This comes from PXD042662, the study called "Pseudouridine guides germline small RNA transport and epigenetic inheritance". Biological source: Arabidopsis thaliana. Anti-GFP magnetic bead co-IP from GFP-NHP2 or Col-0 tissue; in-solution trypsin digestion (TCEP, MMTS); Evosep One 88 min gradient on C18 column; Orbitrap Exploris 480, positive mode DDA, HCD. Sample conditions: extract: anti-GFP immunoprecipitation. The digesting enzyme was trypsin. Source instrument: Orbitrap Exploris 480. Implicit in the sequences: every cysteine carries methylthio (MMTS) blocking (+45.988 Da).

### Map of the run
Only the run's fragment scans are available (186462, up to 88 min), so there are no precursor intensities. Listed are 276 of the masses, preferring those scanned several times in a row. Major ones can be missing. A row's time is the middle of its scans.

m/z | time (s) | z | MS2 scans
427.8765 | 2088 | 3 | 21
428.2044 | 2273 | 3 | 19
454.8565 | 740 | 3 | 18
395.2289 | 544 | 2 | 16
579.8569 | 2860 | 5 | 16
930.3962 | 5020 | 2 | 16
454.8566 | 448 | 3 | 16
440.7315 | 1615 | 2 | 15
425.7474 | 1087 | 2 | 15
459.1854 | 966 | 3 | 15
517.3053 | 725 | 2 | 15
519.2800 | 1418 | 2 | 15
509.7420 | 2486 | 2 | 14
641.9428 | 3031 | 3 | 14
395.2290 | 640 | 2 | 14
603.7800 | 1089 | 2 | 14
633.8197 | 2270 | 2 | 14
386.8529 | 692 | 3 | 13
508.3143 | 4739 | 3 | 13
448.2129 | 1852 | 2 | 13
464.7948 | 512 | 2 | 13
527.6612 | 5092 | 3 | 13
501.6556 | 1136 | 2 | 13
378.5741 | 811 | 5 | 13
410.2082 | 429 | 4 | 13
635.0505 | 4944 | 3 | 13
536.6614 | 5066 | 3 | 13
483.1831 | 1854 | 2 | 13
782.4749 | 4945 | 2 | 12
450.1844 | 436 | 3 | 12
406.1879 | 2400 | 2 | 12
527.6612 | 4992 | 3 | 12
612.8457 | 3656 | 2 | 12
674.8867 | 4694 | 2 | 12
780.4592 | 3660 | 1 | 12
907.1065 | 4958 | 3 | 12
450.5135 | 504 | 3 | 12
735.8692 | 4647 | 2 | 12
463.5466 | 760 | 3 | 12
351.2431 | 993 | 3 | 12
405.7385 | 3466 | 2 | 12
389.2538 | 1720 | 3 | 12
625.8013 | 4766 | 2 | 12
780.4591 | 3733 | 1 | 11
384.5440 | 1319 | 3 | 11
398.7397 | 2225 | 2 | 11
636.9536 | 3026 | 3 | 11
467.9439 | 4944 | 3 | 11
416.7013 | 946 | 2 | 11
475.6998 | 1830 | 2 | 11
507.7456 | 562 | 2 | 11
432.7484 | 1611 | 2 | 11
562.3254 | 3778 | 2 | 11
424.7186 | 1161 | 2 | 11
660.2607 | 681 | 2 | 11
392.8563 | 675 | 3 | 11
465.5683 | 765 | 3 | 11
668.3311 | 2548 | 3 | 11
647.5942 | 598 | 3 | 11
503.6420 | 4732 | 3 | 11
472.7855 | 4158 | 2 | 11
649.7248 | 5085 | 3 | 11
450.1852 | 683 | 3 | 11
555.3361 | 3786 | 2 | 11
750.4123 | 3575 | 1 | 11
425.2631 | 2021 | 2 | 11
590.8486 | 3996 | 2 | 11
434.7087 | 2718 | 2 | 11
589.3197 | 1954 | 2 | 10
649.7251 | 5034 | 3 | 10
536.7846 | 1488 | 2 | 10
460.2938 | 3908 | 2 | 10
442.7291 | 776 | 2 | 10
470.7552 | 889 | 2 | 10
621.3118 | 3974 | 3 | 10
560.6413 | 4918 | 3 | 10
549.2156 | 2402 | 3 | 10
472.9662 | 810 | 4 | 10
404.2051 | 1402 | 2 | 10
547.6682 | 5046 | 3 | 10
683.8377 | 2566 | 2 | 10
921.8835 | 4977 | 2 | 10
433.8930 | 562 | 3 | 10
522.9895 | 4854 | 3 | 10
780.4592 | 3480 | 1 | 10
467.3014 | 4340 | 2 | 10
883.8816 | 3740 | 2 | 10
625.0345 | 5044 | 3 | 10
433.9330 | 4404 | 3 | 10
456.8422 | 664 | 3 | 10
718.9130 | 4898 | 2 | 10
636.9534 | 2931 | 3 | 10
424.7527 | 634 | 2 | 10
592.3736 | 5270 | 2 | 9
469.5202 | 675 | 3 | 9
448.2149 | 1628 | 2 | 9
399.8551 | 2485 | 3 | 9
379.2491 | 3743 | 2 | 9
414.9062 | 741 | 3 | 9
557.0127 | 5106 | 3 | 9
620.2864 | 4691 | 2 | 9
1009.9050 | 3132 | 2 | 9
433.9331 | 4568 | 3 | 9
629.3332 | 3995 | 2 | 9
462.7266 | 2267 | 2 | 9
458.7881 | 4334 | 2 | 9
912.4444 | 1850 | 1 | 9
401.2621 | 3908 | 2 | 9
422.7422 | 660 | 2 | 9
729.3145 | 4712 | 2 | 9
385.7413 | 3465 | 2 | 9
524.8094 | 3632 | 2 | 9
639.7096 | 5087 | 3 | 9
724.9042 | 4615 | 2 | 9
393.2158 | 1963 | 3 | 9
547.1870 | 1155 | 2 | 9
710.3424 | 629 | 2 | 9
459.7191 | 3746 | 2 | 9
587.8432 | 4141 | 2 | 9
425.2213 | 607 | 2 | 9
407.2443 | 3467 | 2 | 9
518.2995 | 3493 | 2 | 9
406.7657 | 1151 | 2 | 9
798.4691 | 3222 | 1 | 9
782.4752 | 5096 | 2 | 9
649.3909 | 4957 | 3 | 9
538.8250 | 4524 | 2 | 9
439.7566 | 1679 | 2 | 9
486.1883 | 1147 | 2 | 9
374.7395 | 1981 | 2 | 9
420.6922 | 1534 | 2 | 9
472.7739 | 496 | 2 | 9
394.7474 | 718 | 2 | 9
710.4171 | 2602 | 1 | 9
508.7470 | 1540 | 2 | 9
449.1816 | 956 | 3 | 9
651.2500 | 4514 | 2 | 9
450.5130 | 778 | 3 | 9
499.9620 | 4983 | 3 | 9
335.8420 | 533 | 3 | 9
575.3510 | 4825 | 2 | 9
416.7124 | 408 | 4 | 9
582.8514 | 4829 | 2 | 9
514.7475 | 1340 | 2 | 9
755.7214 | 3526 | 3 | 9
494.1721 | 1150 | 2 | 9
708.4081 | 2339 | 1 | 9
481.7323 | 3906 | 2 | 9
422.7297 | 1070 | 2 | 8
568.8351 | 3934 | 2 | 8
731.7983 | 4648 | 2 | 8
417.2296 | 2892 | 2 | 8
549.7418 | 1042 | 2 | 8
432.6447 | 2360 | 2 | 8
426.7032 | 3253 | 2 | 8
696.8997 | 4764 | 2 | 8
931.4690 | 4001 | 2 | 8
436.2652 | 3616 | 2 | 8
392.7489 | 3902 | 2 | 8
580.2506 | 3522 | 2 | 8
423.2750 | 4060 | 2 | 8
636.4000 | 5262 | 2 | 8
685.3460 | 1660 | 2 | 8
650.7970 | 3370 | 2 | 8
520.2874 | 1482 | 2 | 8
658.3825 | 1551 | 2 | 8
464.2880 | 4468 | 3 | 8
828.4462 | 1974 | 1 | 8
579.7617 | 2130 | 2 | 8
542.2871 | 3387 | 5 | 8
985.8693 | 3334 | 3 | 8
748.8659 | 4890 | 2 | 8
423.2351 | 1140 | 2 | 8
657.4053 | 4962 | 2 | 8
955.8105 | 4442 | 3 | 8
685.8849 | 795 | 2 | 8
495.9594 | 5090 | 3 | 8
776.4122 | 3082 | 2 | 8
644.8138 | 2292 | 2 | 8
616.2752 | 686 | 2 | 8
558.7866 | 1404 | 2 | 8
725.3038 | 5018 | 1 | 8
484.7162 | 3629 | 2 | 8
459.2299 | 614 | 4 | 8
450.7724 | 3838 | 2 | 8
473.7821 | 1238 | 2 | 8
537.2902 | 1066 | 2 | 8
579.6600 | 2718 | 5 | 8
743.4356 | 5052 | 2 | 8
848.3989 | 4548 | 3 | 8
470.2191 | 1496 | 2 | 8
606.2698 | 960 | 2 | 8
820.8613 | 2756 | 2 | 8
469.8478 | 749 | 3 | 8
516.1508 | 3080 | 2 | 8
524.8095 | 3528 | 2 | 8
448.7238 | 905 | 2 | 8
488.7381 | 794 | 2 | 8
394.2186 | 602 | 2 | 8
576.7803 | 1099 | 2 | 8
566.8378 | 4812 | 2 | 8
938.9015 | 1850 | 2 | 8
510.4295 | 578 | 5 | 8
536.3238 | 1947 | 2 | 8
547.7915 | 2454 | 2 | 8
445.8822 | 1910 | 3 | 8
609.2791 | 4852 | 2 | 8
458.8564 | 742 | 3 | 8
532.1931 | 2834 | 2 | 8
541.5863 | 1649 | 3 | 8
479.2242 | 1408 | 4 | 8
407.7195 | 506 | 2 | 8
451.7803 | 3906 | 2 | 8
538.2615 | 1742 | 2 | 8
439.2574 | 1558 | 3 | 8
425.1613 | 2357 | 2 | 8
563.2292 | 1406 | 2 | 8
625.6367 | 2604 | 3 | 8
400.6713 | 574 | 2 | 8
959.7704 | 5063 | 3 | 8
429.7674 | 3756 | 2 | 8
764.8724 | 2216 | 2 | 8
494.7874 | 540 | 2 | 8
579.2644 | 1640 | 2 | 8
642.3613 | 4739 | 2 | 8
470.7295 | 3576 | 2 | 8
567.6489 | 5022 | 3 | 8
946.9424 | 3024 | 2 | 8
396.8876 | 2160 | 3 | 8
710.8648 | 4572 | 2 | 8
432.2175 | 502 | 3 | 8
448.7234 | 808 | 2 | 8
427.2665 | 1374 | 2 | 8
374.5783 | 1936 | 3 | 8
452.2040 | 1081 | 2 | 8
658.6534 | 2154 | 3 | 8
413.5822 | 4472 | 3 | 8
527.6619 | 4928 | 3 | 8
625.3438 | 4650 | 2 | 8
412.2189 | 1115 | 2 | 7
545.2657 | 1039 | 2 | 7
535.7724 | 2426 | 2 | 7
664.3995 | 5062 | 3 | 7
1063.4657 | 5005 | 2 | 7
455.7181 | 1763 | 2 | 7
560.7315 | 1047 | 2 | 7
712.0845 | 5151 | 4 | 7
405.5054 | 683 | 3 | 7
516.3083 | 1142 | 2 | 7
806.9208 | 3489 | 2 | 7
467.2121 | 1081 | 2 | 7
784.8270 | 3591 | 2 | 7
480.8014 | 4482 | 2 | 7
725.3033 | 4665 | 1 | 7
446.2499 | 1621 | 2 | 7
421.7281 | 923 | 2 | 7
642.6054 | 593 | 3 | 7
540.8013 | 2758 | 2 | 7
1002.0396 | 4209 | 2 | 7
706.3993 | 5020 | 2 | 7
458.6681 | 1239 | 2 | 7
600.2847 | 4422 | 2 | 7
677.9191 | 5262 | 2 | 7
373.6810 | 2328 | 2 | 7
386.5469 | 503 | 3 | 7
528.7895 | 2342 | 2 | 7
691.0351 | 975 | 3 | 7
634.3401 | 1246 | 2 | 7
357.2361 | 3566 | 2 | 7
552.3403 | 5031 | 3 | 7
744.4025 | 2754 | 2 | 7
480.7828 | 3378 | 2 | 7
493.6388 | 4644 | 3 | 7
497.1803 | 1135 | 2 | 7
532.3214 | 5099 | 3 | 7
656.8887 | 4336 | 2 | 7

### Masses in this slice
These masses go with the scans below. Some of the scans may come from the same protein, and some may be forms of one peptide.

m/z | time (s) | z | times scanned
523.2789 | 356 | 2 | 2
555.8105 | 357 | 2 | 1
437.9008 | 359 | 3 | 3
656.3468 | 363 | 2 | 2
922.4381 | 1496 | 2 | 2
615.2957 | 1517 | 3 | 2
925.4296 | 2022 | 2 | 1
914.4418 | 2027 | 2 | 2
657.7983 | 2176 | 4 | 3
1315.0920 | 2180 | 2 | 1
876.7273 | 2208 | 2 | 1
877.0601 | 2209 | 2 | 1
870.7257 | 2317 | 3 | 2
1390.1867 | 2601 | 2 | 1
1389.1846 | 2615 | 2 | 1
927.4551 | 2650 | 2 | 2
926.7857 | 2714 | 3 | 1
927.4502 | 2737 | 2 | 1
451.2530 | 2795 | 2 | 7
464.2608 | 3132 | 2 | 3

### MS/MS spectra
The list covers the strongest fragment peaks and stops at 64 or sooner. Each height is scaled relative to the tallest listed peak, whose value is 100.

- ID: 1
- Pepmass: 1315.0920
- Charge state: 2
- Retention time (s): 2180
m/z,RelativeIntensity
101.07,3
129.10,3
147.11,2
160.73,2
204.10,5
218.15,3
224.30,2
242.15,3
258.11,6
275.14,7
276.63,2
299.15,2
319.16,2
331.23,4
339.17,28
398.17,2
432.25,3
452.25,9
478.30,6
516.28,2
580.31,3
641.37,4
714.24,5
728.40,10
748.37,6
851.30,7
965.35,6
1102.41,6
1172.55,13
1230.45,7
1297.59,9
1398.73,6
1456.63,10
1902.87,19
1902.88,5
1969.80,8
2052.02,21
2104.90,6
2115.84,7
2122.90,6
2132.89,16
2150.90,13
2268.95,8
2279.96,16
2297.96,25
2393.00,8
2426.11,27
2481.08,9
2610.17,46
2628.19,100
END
Ions assigned:
101.07	Imm-Q
129.10	y1-H2O+
147.11	y1+
218.15	y2+
242.15	int(QL)
331.23	y3+
398.17	int(SYF)
478.30	y4+
641.37	y5+
714.24	b7+
728.40	y6+
851.30	b8+
965.35	b9+
1102.41	b10+
1172.55	y10+
1230.45	b11+
1398.73	y12+
1456.63	b13+
1969.80	b18-H2O+
2052.02	y17+
2122.90	a19+
2132.89	b19-H2O+
2150.90	b19+
2279.96	b20-H2O+
2297.96	b20+
2393.00	b21-H2O+
2426.11	y21+
2628.19	precursor+
Candidate peptides:
1. SN(+0.98)GSDDHHNHQLLSQNDSYFLAK at M+1, fairly confident

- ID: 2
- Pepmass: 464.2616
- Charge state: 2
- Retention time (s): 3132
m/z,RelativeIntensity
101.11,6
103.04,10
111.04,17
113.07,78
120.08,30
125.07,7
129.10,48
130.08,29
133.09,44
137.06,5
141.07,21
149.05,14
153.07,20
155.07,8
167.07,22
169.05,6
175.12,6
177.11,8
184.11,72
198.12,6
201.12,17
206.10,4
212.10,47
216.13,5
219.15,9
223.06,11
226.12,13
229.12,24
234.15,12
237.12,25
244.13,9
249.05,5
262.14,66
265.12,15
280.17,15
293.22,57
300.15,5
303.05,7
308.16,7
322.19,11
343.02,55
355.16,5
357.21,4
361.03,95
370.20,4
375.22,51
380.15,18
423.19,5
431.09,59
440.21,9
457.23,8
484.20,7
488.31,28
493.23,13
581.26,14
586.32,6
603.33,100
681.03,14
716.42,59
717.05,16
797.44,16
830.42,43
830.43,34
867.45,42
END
Ions assigned:
101.11	Imm-K
113.07	a1+
129.10	y1-H2O+
130.08	y1-NH3+
141.07	b1+
184.11	a2+
212.10	b2+
244.13	y2-H2O+
262.14	y2+
300.15	int(ALD)
308.16	b3-NH3+
357.21	y3-H2O+
375.22	y3+
423.19	b4-NH3+
440.21	b4+
457.23	int(DILD)
488.31	y4+
603.33	y5+
716.42	y6+
Candidate peptides:
1. (+26.02)-NALDILDK, fairly confident

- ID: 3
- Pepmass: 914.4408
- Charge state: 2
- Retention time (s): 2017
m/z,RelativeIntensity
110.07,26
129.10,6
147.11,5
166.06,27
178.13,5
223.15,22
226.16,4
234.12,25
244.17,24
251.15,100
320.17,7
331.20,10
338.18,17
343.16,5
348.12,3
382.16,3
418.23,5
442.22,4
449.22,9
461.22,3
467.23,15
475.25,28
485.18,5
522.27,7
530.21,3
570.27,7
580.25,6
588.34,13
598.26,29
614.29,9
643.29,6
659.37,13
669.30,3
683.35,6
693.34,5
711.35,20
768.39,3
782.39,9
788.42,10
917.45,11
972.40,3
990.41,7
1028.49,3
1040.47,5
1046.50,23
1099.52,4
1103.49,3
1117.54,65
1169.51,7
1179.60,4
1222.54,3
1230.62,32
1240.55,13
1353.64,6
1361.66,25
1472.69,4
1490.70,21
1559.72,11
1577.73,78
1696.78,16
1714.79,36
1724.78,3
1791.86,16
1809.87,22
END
Ions assigned:
110.07	Imm-H
129.10	y1-H2O+
147.11	y1+
223.15	a2+
244.17	y2+
251.15	b2+
320.17	b3-H2O+
331.20	y3+
338.18	b3+
348.12	int(SEM)
418.23	y4+
449.22	b4-H2O+
467.23	b4+
475.25	y5+
485.18	int(HSEM)
570.27	a5+
580.25	b5-H2O+
588.34	y6+
598.26	b5+
659.37	y7+
683.35	a6+
693.34	b6-H2O+
711.35	b6+
782.39	b7+
788.42	y8+
1028.49	y10-H2O+
1040.47	b9+
1046.50	y10+
1099.52	y11-H2O+
1117.54	y11+
1169.51	b10+
1222.54	b11-H2O+
1230.62	y12+
1240.55	b11+
1353.64	b12+
1361.66	y13+
1472.69	y14-H2O+
1490.70	y14+
1559.72	y15-H2O+
1577.73	y15+
1696.78	y16-H2O+
1714.79	y16+
Candidate peptides:
1. LHSEMIAEEEAIGSSPK, confident

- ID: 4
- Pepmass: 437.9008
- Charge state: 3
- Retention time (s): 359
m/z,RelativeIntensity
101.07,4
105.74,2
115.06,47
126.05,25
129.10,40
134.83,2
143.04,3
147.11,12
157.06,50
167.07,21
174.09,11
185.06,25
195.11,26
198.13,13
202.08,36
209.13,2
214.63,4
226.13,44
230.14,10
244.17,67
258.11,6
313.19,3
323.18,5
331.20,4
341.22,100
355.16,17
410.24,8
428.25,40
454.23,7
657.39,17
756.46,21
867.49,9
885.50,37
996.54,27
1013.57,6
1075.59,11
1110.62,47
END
Ions assigned:
101.07	Imm-Q
129.10	y1-H2O+
147.11	y1+
174.09	a2+
202.08	b2+
214.63	y4++
244.17	y2+
258.11	int(QE)
313.19	y3-H2O+
331.20	y3+
355.16	int(PQE)
410.24	y4-H2O+
428.25	y4+
454.23	int(PQEV)
657.39	y6+
756.46	y7+
867.49	y8-H2O+
885.50	y8+
996.54	y9-NH3+
1013.57	y9+
1110.62	y10+
Candidate peptides:
1. SNPQEVTKPSPK, confident

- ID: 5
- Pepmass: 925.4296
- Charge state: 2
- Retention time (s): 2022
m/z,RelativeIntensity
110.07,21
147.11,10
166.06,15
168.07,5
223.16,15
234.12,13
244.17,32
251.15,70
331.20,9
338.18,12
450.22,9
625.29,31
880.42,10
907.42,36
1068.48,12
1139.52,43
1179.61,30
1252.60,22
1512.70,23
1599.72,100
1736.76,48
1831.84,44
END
Compared with scan 3, this peptide measures about 21.98 Da heavier. Recurring here: scan 3's b2+, b3+, y1+, y2+ and y3+. Moved by the same mass: scan 3's y10+ to 1068.48, y11+ to 1139.52, y12+ to 1252.60, y14+ to 1512.70, y15+ to 1599.72.
Ions assigned:
110.07	Imm-H
147.11	y1+
223.16	a2+
244.17	y2+
251.15	b2+
331.20	y3+
338.18	b3+
1068.48	y10+
1139.52	y11+
1252.60	y12+
1512.70	y14+
1599.72	y15+
1736.76	y16+
Candidate peptides:
1. LHSEMIAEEEAIGSSPK + a sodium ion in place of a proton (+21.982 Da) (site open), fairly confident

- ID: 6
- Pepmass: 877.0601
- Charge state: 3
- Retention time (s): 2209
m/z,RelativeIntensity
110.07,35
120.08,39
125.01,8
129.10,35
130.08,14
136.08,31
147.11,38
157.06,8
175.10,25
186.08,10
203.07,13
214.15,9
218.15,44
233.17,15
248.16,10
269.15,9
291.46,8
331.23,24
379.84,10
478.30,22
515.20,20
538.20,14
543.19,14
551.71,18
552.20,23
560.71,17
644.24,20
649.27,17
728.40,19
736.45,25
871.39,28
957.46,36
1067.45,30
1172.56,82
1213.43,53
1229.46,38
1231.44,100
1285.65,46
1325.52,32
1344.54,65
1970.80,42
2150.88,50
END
Ions assigned:
110.07	Imm-H
120.08	Imm-F
129.10	y1-H2O+
136.08	Imm-Y
147.11	y1+
203.07	b2+
218.15	y2+
331.23	y3+
478.30	y4+
543.19	b10-NH3++
551.71	b10++
728.40	y6+
957.46	y8+
1172.56	y10+
1213.43	b11-NH3+
1285.65	y11+
1325.52	b12-H2O+
1970.80	b18-NH3+
2150.88	b19+
Candidate peptides:
1. SN(+0.98)GSDDHHNHQLLSQNDSYFLAK at M+1, fairly confident

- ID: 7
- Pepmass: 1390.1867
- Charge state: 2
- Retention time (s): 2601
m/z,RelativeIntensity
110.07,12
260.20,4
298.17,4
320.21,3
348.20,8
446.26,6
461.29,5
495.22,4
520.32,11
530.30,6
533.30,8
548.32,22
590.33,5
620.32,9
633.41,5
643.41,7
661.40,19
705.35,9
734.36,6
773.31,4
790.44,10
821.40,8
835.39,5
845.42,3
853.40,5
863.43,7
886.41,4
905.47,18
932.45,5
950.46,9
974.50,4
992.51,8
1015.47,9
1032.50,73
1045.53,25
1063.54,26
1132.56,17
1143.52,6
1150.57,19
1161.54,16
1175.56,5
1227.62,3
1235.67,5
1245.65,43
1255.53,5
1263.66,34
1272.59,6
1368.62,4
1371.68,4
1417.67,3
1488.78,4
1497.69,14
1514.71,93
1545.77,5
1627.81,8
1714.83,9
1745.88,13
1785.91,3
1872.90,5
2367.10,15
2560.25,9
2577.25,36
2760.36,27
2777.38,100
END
Ions assigned:
110.07	Imm-H
260.20	y2+
298.17	b3+
348.20	int(PLH)
446.26	y4+
461.29	int(LPLH)
495.22	int(HIED)
520.32	a5+
530.30	b5-H2O+
533.30	y5+
548.32	b5+
590.33	int(PLHIE)
620.32	y6+
633.41	a6+
661.40	b6+
705.35	int(PLHIED)
734.36	y7+
790.44	b7+
821.40	y8+
905.47	b8+
974.50	b9-H2O+
992.51	b9+
1015.47	y10-NH3+
1032.50	y10+
1045.53	b10-H2O+
1063.54	b10+
1132.56	b11-H2O+
1143.52	y11-H2O+
1150.57	b11+
1161.54	y11+
1175.56	y22-NH3++
1235.67	a12+
1245.65	b12-H2O+
1263.66	b12+
1272.59	y12-NH3+
1417.67	y13+
1488.78	b14+
1497.69	y14-NH3+
1514.71	y14+
1627.81	y15+
1714.83	y16+
1745.88	b16+
1872.90	y18+
2367.10	y22+
2560.25	y24-NH3+
2577.25	y24+
Candidate peptides:
1. SLPLHIEDSASLPQQEPNSNSSGEIK at M+2, confident

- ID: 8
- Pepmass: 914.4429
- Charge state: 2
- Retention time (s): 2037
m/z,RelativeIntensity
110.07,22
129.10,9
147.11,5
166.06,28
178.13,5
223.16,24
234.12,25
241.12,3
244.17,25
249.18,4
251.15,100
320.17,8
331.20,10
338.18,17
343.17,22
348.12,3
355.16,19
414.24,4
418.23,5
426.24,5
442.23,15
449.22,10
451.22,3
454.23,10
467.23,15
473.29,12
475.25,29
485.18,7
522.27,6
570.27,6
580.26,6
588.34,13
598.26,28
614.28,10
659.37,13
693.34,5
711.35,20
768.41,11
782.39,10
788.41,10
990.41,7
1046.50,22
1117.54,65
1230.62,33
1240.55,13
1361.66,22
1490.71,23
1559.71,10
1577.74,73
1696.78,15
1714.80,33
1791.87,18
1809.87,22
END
Same precursor as scan 3 and at about the same time. The peaks in common include that scan's y8+, y10+, y11+, y12+, y13+, y14+, y15+ and y16+.
Ions assigned:
110.07	Imm-H
129.10	y1-H2O+
147.11	y1+
223.16	a2+
244.17	y2+
251.15	b2+
320.17	b3-H2O+
331.20	y3+
338.18	b3+
348.12	int(SEM)
418.23	y4+
449.22	b4-H2O+
467.23	b4+
475.25	y5+
485.18	int(HSEM)
570.27	a5+
580.26	b5-H2O+
588.34	y6+
598.26	b5+
659.37	y7+
693.34	b6-H2O+
711.35	b6+
782.39	b7+
788.41	y8+
1046.50	y10+
1117.54	y11+
1230.62	y12+
1240.55	b11+
1361.66	y13+
1490.71	y14+
1559.71	y15-H2O+
1577.74	y15+
1696.78	y16-H2O+
1714.80	y16+
Candidate peptides:
1. LHSEMIAEEEAIGSSPK, confident

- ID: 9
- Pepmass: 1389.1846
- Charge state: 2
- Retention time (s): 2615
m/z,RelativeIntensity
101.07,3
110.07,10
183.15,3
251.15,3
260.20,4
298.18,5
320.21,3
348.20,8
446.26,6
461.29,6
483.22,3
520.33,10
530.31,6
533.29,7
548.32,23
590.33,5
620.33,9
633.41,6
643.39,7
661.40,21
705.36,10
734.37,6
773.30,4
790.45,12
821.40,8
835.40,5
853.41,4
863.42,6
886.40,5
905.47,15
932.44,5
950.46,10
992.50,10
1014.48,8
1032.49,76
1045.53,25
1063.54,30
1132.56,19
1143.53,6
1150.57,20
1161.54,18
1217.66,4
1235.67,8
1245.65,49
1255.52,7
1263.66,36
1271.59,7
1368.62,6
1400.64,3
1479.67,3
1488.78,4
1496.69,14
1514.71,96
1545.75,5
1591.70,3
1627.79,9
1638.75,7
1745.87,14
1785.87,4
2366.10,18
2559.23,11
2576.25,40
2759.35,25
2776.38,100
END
Ions assigned:
101.07	Imm-Q
110.07	Imm-H
251.15	int(LH)
260.20	y2+
298.18	b3+
348.20	int(PLH)
446.26	y4+
461.29	int(LPLH)
483.22	int(PQQE)
520.33	a5+
530.31	b5-H2O+
533.29	y5+
548.32	b5+
590.33	int(PLHIE)
620.33	y6+
633.41	a6+
643.39	b6-H2O+
661.40	b6+
705.36	int(PLHIED)
734.37	y7+
790.45	b7+
821.40	y8+
905.47	b8+
992.50	b9+
1032.49	y10+
1045.53	b10-H2O+
1063.54	b10+
1132.56	b11-H2O+
1143.53	y11-H2O+
1150.57	b11+
1161.54	y11+
1235.67	a12+
1245.65	b12-H2O+
1263.66	b12+
1271.59	y12-H2O+
1400.64	y13-NH3+
1496.69	y14-H2O+
1514.71	y14+
1627.79	y15+
1745.87	b16+
1785.87	y17+
2559.23	y24-H2O+
Candidate peptides:
1. SLPLHIEDSASLPQQEPNSNSSGEIK, confident

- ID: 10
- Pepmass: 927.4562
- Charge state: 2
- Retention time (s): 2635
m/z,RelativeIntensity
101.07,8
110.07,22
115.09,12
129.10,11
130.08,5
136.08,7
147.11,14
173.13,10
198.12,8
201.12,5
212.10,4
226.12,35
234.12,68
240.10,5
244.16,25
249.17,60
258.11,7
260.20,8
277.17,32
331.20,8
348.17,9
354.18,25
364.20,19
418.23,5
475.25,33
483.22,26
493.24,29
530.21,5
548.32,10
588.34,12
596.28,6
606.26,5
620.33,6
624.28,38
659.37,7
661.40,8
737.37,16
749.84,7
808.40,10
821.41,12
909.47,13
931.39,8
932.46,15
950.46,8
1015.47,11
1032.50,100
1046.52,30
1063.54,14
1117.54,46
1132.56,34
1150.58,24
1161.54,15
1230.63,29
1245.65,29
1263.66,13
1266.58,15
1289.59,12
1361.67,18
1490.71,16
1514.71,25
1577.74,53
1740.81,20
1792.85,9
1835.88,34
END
Compared with scan 8, this peptide measures about 26.03 Da heavier. Shared peaks include scan 8's y5+, y6+, y7+, y11+, y12+, y13+, y14+ and y15+. Shifted by that mass: that scan's b4+ to 493.24, b5+ to 624.28, b6+ to 737.37, b7+ to 808.40, b11+ to 1266.58.
Ions assigned:
110.07	Imm-H
129.10	y1-H2O+
147.11	y1+
244.16	y2+
249.17	a2+
277.17	b2+
331.20	y3+
364.20	b3+
418.23	y4+
475.25	y5+
493.24	b4+
588.34	y6+
596.28	a5+
624.28	b5+
659.37	y7+
737.37	b6+
808.40	b7+
1117.54	y11+
1230.63	y12+
1266.58	b11+
1361.67	y13+
1490.71	y14+
1577.74	y15+
Candidate peptides:
1. (+26.02)-LHSEMIAEEEAIGSSPK, fairly confident

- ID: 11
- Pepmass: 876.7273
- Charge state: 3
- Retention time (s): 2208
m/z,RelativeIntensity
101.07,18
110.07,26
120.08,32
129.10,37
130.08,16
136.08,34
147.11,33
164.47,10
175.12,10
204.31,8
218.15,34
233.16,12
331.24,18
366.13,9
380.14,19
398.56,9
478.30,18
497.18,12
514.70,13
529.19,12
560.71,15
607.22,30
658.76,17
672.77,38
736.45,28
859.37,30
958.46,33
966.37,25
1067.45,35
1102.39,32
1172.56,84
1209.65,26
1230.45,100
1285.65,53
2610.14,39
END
Ions assigned:
101.07	Imm-Q
110.07	Imm-H
120.08	Imm-F
129.10	y1-H2O+
136.08	Imm-Y
147.11	y1+
218.15	y2+
331.24	y3+
366.13	int(DSY)
478.30	y4+
607.22	b11-NH3++
1067.45	b19-NH3++
1102.39	b10+
1172.56	y10+
1230.45	b11+
1285.65	y11+
Candidate peptides:
1. SN(+0.98)GSDDHHNHQLLSQNDSYFLAK, tentative
2. SNGSDDHHN(+0.98)HQLLSQNDSYFLAK, doubtful
Same sequence; the site is what is uncertain.

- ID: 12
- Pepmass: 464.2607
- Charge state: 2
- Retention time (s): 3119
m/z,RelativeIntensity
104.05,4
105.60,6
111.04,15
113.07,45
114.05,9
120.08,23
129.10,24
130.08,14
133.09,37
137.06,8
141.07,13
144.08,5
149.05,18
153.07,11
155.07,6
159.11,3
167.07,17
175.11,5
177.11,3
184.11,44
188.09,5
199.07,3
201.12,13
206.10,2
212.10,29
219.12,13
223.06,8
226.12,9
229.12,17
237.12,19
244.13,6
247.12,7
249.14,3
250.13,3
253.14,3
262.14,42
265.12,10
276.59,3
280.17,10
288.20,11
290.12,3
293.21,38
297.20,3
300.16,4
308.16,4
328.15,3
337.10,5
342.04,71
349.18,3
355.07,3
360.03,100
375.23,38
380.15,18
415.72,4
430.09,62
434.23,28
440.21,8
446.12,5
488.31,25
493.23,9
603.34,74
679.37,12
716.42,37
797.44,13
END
Same precursor as scan 2 and at about the same time. Shared peaks include scan 2's b1+, b2+, b4+, y2+, y4+, y5+ and y6+.
Ions assigned:
113.07	a1+
129.10	y1-H2O+
141.07	b1+
184.11	a2+
212.10	b2+
244.13	y2-H2O+
262.14	y2+
297.20	a3+
300.16	int(ALD)
308.16	b3-NH3+
440.21	b4+
488.31	y4+
603.34	y5+
716.42	y6+
Candidate peptides:
1. (+26.02)-NALDILDK, fairly confident

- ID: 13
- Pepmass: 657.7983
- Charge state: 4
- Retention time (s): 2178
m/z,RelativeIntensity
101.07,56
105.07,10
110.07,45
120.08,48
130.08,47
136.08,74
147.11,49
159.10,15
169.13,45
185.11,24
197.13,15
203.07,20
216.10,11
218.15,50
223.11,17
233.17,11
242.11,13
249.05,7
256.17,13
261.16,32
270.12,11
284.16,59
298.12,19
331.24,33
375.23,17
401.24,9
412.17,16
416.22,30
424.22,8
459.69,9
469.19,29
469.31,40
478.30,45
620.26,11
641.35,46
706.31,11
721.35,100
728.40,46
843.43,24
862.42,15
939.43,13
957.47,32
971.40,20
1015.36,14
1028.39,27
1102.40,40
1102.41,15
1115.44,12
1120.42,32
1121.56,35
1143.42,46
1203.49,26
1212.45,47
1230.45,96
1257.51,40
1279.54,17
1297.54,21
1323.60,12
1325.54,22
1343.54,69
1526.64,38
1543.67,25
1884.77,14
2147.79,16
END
Ions assigned:
101.07	Imm-Q
110.07	Imm-H
120.08	Imm-F
136.08	Imm-Y
147.11	y1+
203.07	b2+
216.10	int(SQ)
218.15	y2+
331.24	y3+
424.22	int(YFL)
478.30	y4+
728.40	y6+
843.43	y7+
957.47	y8+
1102.40	b10+
1212.45	b11-H2O+
1230.45	b11+
1325.54	b12-H2O+
1343.54	b12+
1526.64	b14-NH3+
1543.67	b14+
Candidate peptides:
1. SN(+0.98)GSDDHHNHQLLSQNDSYFLAK, fairly confident

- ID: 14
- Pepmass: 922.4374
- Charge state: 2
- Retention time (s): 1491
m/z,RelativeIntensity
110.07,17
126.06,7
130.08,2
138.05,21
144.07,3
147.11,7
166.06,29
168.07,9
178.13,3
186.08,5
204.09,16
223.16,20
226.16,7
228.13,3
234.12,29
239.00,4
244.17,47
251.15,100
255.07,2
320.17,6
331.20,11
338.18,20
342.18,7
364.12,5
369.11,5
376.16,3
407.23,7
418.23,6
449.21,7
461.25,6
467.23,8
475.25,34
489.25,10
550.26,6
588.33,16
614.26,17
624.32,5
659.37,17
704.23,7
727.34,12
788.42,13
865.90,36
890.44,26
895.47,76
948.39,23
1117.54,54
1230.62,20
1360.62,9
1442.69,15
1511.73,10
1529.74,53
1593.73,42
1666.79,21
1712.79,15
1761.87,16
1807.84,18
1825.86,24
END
Relative to scan 8, the neutral mass is about 15.99 Da heavier. Recurring here: scan 8's y3+, y4+, y5+, y6+, y7+, y8+, y11+ and y12+. Moved by the same mass: that scan's b5+ to 614.26, b6+ to 727.34, y15+ to 1593.73.
Ions assigned:
110.07	Imm-H
147.11	y1+
223.16	a2+
226.16	y2-H2O+
244.17	y2+
251.15	b2+
320.17	b3-H2O+
331.20	y3+
338.18	b3+
364.12	int(SEM(+15.99))
418.23	y4+
449.21	b4-H2O+
467.23	b4+
475.25	y5+
550.26	y11-H2O++
588.33	y6+
614.26	b5+
659.37	y7+
727.34	b6+
788.42	y8+
865.90	y16++
890.44	precursor-CH4SO++
1117.54	y11+
1230.62	y12+
1529.74	y15-CH4SO+
1593.73	y15+
1666.79	y16-CH4SO+
1712.79	y16-H2O+
Candidate peptides:
1. LHSEM(+15.99)IAEEEAIGSSPK, confident

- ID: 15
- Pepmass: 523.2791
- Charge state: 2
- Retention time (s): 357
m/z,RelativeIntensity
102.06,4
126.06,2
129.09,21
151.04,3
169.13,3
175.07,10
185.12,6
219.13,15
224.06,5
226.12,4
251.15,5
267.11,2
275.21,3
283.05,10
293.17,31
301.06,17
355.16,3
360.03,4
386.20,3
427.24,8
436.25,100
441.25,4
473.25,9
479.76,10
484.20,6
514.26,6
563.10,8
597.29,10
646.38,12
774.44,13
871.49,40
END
Ions assigned:
102.06	Imm-E
175.07	b2+
226.12	int(PQ)
275.21	y2+
355.16	int(PQE)
427.24	y7-H2O++
436.25	y7++
479.76	y8++
484.20	int(PQEE)
597.29	int(PQEEI)
646.38	y5+
774.44	y6+
871.49	y7+
Candidate peptides:
1. SSPQEEIKK, confident

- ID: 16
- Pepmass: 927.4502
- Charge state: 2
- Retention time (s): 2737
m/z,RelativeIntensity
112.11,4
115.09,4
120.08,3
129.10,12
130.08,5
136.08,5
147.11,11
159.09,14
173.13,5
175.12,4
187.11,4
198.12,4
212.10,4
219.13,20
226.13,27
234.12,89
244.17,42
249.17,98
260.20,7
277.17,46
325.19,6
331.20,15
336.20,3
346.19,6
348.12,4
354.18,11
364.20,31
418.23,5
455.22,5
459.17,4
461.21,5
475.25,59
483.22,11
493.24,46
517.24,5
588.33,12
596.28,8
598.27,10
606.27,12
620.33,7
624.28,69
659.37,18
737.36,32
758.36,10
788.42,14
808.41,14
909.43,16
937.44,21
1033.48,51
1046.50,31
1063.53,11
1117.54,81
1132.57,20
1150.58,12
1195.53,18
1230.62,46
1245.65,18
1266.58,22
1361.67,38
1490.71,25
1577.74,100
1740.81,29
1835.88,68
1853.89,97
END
Same precursor as scan 10, but 2 min later. Recurring here: scan 10's y5+, y6+, y7+, y11+, y12+, y13+, y14+ and y15+.
Ions assigned:
112.11	a1+
129.10	y1-H2O+
130.08	y1-NH3+
147.11	y1+
244.17	y2+
249.17	a2+
277.17	b2+
331.20	y3+
336.20	a3+
346.19	b3-H2O+
348.12	int(SEM)
364.20	b3+
418.23	y4+
459.17	int(AEEE)
461.21	int(SEMI)
475.25	y5+
493.24	b4+
588.33	y6+
596.28	a5+
598.27	b10++
606.27	b5-H2O+
624.28	b5+
659.37	y7+
737.36	b6+
788.42	y8+
808.41	b7+
937.44	b8+
1046.50	y10+
1117.54	y11+
1195.53	b10+
1230.62	y12+
1266.58	b11+
1361.67	y13+
1490.71	y14+
1577.74	y15+
1853.89	precursor+
Candidate peptides:
1. (+26.02)-LHSEMIAEEEAIGSSPK, leaning

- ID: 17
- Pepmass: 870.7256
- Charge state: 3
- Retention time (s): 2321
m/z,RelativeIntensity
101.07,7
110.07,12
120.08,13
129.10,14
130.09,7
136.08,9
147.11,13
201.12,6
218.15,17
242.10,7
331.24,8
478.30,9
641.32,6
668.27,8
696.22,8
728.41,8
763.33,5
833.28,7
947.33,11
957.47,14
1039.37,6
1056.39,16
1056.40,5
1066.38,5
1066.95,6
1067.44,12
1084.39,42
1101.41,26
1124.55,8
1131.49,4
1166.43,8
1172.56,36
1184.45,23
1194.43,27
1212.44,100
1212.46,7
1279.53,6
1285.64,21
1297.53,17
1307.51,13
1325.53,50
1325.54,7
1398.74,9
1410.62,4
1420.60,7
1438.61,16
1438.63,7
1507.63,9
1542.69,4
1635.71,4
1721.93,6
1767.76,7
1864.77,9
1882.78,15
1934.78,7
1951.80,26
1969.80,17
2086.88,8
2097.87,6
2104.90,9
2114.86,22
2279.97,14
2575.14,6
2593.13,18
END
Against scan 13, this peptide measures about 18.01 Da lighter. Recurring here: scan 13's y1+, y2+, y3+, y4+, y6+ and y8+. Shifted by that mass: scan 13's b10+ to 1084.39, b11+ to 1212.44, b12+ to 1325.53.
Ions assigned:
101.07	Imm-Q
110.07	Imm-H
120.08	Imm-F
129.10	y1-H2O+
130.09	y1-NH3+
136.08	Imm-Y
147.11	y1+
201.12	y2-NH3+
218.15	y2+
331.24	y3+
478.30	y4+
696.22	b7+
728.41	y6+
763.33	b14++
833.28	b8+
947.33	b9+
957.47	y8+
1056.39	a10+
1066.38	b10-H2O+
1066.95	b19++
1084.39	b10+
1172.56	y10+
1184.45	a11+
1194.43	b11-H2O+
1212.44	b11+
1285.64	y11+
1297.53	a12+
1307.51	b12-H2O+
1325.53	b12+
1398.74	y12+
1410.62	a13+
1420.60	b13-H2O+
1438.61	b13+
1507.63	b14-H2O+
1635.71	b15-H2O+
1767.76	b16+
1864.77	b17-H2O+
1882.78	b17+
1951.80	b18-H2O+
1969.80	b18+
2114.86	b19-H2O+
2279.97	b20+
Candidate peptides:
1. SN(-17.03)GSDDHHNHQLLSQNDSYFLAK, tentative
2. SNGSDDHHN(-17.03)HQLLSQNDSYFLAK, doubtful
Same sequence; the site is what is uncertain.

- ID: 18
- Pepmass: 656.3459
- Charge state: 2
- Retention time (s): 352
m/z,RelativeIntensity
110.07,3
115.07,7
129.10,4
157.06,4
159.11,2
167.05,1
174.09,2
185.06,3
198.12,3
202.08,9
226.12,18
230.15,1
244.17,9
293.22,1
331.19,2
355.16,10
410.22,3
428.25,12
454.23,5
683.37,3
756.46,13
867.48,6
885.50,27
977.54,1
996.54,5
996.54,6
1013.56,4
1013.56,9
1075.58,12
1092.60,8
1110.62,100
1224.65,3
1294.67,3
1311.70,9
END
The same neutral mass as scan 4, at another charge and at about the same time. Shared peaks include scan 4's b2+, y2+, y4+, y7+, y8+, y9+ and y10+.
Ions assigned:
129.10	y1-H2O+
174.09	a2+
202.08	b2+
230.15	int(TK)
244.17	y2+
355.16	int(PQE)
428.25	y4+
454.23	int(PQEV)
683.37	int(PQEVTK)
756.46	y7+
885.50	y8+
996.54	y9-NH3+
1013.56	y9+
1092.60	y10-H2O+
1110.62	y10+
1224.65	y11+
Candidate peptides:
1. SNPQEVTKPSPK, confident

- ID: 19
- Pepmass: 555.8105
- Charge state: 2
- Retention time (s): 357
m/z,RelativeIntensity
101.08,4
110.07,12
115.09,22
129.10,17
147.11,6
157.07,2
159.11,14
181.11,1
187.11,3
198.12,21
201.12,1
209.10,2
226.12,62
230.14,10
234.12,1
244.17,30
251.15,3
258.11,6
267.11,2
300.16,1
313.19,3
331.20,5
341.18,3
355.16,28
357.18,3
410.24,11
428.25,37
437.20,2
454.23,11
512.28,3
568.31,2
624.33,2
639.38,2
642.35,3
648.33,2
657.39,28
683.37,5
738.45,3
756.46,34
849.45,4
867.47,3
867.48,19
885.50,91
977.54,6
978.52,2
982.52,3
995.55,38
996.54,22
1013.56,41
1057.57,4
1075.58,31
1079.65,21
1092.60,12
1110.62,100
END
Against scan 18, this peptide measures about 201.07 Da lighter. Shared peaks include that scan's y2+, y4+, y7+, y8+ and y9+.
Ions assigned:
147.11	y1+
198.12	a2+
201.12	int(VT)
244.17	y2+
313.19	y3-H2O+
331.20	y3+
355.16	b3+
357.18	int(QEV)
410.24	y4-H2O+
428.25	y4+
437.20	b4-NH3+
454.23	b4+
639.38	y6-H2O+
657.39	y6+
683.37	b6+
738.45	y7-H2O+
756.46	y7+
849.45	b8-H2O+
885.50	y8+
995.55	y9-H2O+
996.54	y9-NH3+
1013.56	y9+
1110.62	precursor+
Candidate peptides:
1. PQEVTKPSPK, confident

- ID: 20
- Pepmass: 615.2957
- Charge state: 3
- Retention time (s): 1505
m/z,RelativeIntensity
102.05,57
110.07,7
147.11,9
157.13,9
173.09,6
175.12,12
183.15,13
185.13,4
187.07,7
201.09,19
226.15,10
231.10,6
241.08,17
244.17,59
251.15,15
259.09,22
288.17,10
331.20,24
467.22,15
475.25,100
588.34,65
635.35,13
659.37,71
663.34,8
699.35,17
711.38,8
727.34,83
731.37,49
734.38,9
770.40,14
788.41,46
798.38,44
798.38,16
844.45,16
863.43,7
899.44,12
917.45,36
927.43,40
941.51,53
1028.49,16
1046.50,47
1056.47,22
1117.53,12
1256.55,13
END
Same neutral mass as scan 14, in a different charge state and at about the same time. The peaks in common include scan 14's y1+, y2+, y3+, y5+, y6+, y7+, y8+ and y11+.
Ions assigned:
102.05	Imm-E
110.07	Imm-H
147.11	y1+
157.13	int(IA-CO)
173.09	int(AE-CO)
185.13	int(IA)
201.09	int(AE)
226.15	y2-H2O+
231.10	int(EE-CO)
241.08	int(EE-H2O)
244.17	y2+
251.15	b2+
259.09	int(EE)
331.20	y3+
467.22	b4+
475.25	y5+
588.34	y6+
659.37	y7+
663.34	b6-CH4SO+
699.35	a6+
727.34	b6+
734.38	b7-CH4SO+
770.40	y8-H2O+
788.41	y8+
798.38	b7+
899.44	y9-H2O+
917.45	y9+
927.43	b8+
1028.49	y10-H2O+
1046.50	y10+
1056.47	b9+
1117.53	y11+
1256.55	b11+
Candidate peptides:
1. LHSEM(+15.99)IAEEEAIGSSPK, confident

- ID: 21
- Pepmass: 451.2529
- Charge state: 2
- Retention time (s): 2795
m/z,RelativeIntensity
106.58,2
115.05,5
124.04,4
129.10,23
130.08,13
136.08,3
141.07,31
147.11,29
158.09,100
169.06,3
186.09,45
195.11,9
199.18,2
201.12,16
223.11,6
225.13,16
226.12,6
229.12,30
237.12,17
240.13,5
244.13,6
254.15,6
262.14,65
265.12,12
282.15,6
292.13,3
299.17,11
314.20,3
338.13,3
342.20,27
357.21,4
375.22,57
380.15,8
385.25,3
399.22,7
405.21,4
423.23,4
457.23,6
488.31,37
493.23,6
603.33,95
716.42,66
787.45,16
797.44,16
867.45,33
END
Against scan 12, this peptide measures about 26.02 Da lighter. Recurring here: scan 12's y2+, y4+, y5+ and y6+. Shifted by that mass: that scan's b2+ to 186.09.
Ions assigned:
130.08	y1-NH3+
147.11	y1+
158.09	a2+
169.06	b2-NH3+
186.09	b2+
201.12	int(LD-CO)
229.12	int(LD)
244.13	y2-H2O+
262.14	y2+
282.15	b3-NH3+
299.17	b3+
342.20	int(LDI)
357.21	y3-H2O+
375.22	y3+
457.23	int(DILD)
488.31	y4+
603.33	y5+
716.42	y6+
787.45	y7+
Candidate peptides:
1. NALDILDK, confident

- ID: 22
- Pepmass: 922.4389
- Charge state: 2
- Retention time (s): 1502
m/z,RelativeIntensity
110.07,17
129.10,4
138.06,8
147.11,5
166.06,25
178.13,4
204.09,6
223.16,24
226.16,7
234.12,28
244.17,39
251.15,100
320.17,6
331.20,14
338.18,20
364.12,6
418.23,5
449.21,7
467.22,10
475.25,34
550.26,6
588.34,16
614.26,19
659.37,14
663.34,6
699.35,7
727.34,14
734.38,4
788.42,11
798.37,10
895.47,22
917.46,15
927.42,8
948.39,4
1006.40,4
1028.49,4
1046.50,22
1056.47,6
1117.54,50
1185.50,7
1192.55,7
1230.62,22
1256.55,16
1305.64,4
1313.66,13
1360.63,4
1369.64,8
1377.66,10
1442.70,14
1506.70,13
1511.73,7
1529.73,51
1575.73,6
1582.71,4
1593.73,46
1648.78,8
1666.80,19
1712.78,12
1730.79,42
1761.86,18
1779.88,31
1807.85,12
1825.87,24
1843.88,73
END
Same neutral mass as scan 20, at another charge and at about the same time. Shared peaks include scan 20's y3+, y5+, y6+, y7+, y8+, y9+, y10+ and y11+.
Ions assigned:
110.07	Imm-H
129.10	y1-H2O+
147.11	y1+
223.16	a2+
226.16	y2-H2O+
244.17	y2+
251.15	b2+
320.17	b3-H2O+
331.20	y3+
338.18	b3+
364.12	int(SEM(+15.99))
418.23	y4+
449.21	b4-H2O+
467.22	b4+
475.25	y5+
550.26	y11-H2O++
588.34	y6+
614.26	b5+
659.37	y7+
663.34	b6-CH4SO+
699.35	a6+
727.34	b6+
734.38	b7-CH4SO+
788.42	y8+
917.46	y9+
927.42	b8+
1028.49	y10-H2O+
1046.50	y10+
1056.47	b9+
1117.54	y11+
1185.50	b10+
1192.55	b11-CH4SO+
1230.62	y12+
1256.55	b11+
1305.64	b12-CH4SO+
1313.66	y13-CH4SO+
1360.63	y13-NH3+
1369.64	b12+
1377.66	y13+
1442.70	y14-CH4SO+
1506.70	y14+
1529.73	y15-CH4SO+
1575.73	y15-H2O+
1582.71	b15-H2O+
1593.73	y15+
1666.80	y16-CH4SO+
1712.78	y16-H2O+
1730.79	y16+
1843.88	precursor+
Candidate peptides:
1. LHSEM(+15.99)IAEEEAIGSSPK, confident

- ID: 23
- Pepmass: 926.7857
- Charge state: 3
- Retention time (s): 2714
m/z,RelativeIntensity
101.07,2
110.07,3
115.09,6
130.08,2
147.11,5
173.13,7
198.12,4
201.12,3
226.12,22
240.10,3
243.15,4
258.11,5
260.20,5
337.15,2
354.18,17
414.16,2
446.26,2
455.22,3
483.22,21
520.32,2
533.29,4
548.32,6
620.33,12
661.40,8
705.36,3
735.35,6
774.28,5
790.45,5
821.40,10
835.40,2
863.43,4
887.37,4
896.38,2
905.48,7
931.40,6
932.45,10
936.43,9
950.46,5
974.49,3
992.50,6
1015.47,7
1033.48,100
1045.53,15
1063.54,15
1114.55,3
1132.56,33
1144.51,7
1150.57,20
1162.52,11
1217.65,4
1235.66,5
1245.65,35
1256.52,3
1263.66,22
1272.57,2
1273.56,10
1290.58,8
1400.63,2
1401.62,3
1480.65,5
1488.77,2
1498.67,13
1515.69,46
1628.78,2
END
Against scan 9, the neutral mass is about 0.98 Da heavier. Shared peaks include that scan's b10+, b11+, b12+, y2+, y4+, y5+, y6+ and y8+. Moved by the same mass: that scan's y10+ to 1033.48, y11+ to 1162.52, y14+ to 1515.69, y15+ to 1628.78.
Ions assigned:
101.07	Imm-Q
110.07	Imm-H
147.11	y1+
173.13	a2+
198.12	int(PQ-CO)
201.12	b2+
226.12	int(PQ)
240.10	int(QE-H2O)
258.11	int(QE)
260.20	y2+
354.18	int(PQQ)
414.16	int(PN(+0.98)SN)
446.26	y4+
483.22	int(PQQE)
533.29	y5+
548.32	b5+
620.33	y6+
661.40	b6+
705.36	int(PLHIED)
790.45	b7+
821.40	y8+
905.48	b8+
936.43	y9+
974.49	b9-H2O+
992.50	b9+
1015.47	y10-H2O+
1033.48	y10+
1045.53	b10-H2O+
1063.54	b10+
1132.56	b11-H2O+
1144.51	y11-H2O+
1150.57	b11+
1162.52	y11+
1235.66	a12+
1245.65	b12-H2O+
1263.66	b12+
1272.57	y12-H2O+
1273.56	y12-NH3+
1290.58	y12+
1400.63	y13-H2O+
1401.62	y13-NH3+
1488.77	b14+
1498.67	y14-NH3+
1515.69	y14+
1628.78	y15+
Candidate peptides:
1. SLPLHIEDSASLPQQEPN(+0.98)SNSSGEIK, tentative
2. SLPLHIEDSASLPQQEPNSN(+0.98)SSGEIK, tentative
Same sequence; the site is what is uncertain.

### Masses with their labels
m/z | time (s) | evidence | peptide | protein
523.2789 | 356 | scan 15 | SSPQEEIKK | SH3P1
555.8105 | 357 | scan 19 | PQEVTKPSPK | SH3P1
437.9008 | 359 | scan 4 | SNPQEVTKPSPK | SH3P1
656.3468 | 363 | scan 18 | SNPQEVTKPSPK | SH3P1
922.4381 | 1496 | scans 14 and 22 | LHSEM(+15.99)IAEEEAIGSSPK | SH3P1
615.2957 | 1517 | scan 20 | LHSEM(+15.99)IAEEEAIGSSPK | SH3P1
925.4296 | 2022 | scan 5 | LHSEMIAEEEAIGSSPK with a sodium ion in place of a proton (+21.982 Da) (unlocalised) | SH3P1
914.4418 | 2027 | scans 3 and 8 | LHSEMIAEEEAIGSSPK | SH3P1
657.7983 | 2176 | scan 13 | SN(+0.98)GSDDHHNHQLLSQNDSYFLAK | SH3P1
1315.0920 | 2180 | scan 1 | SN(+0.98)GSDDHHNHQLLSQNDSYFLAK at M+1 | SH3P1
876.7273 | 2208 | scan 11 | SN(+0.98)GSDDHHNHQLLSQNDSYFLAK (site uncertain) | SH3P1
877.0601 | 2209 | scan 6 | SN(+0.98)GSDDHHNHQLLSQNDSYFLAK at M+1 | SH3P1
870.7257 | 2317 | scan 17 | SN(-17.03)GSDDHHNHQLLSQNDSYFLAK (uncertain) | SH3P1, if the peptide is right
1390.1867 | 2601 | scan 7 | SLPLHIEDSASLPQQEPNSNSSGEIK at M+2 | SH3P1
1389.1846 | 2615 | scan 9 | SLPLHIEDSASLPQQEPNSNSSGEIK | SH3P1
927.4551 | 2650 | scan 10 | (+26.02)-LHSEMIAEEEAIGSSPK | SH3P1
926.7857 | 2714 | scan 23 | SLPLHIEDSASLPQQEPN(+0.98)SNSSGEIK (site uncertain) | SH3P1
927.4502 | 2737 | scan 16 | (+26.02)-LHSEMIAEEEAIGSSPK (uncertain) | SH3P1, if the peptide is right
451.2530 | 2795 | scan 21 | NALDILDK | SH3P1
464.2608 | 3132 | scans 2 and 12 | (+26.02)-NALDILDK | SH3P1

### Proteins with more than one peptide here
- Scans 1, 2, 3, 4, 5, 6, 7, 8, 9, 10, 11, 12, 13, 14, 15, 18, 19, 20, 21, 22 and 23: 7 peptides of SH3 domain-containing protein 1 (SH3P1, Q9C865). These scans cover residues 242-292, 309-320 and 341-372 of its 439 residues. Scans 16 and 17 may belong here too.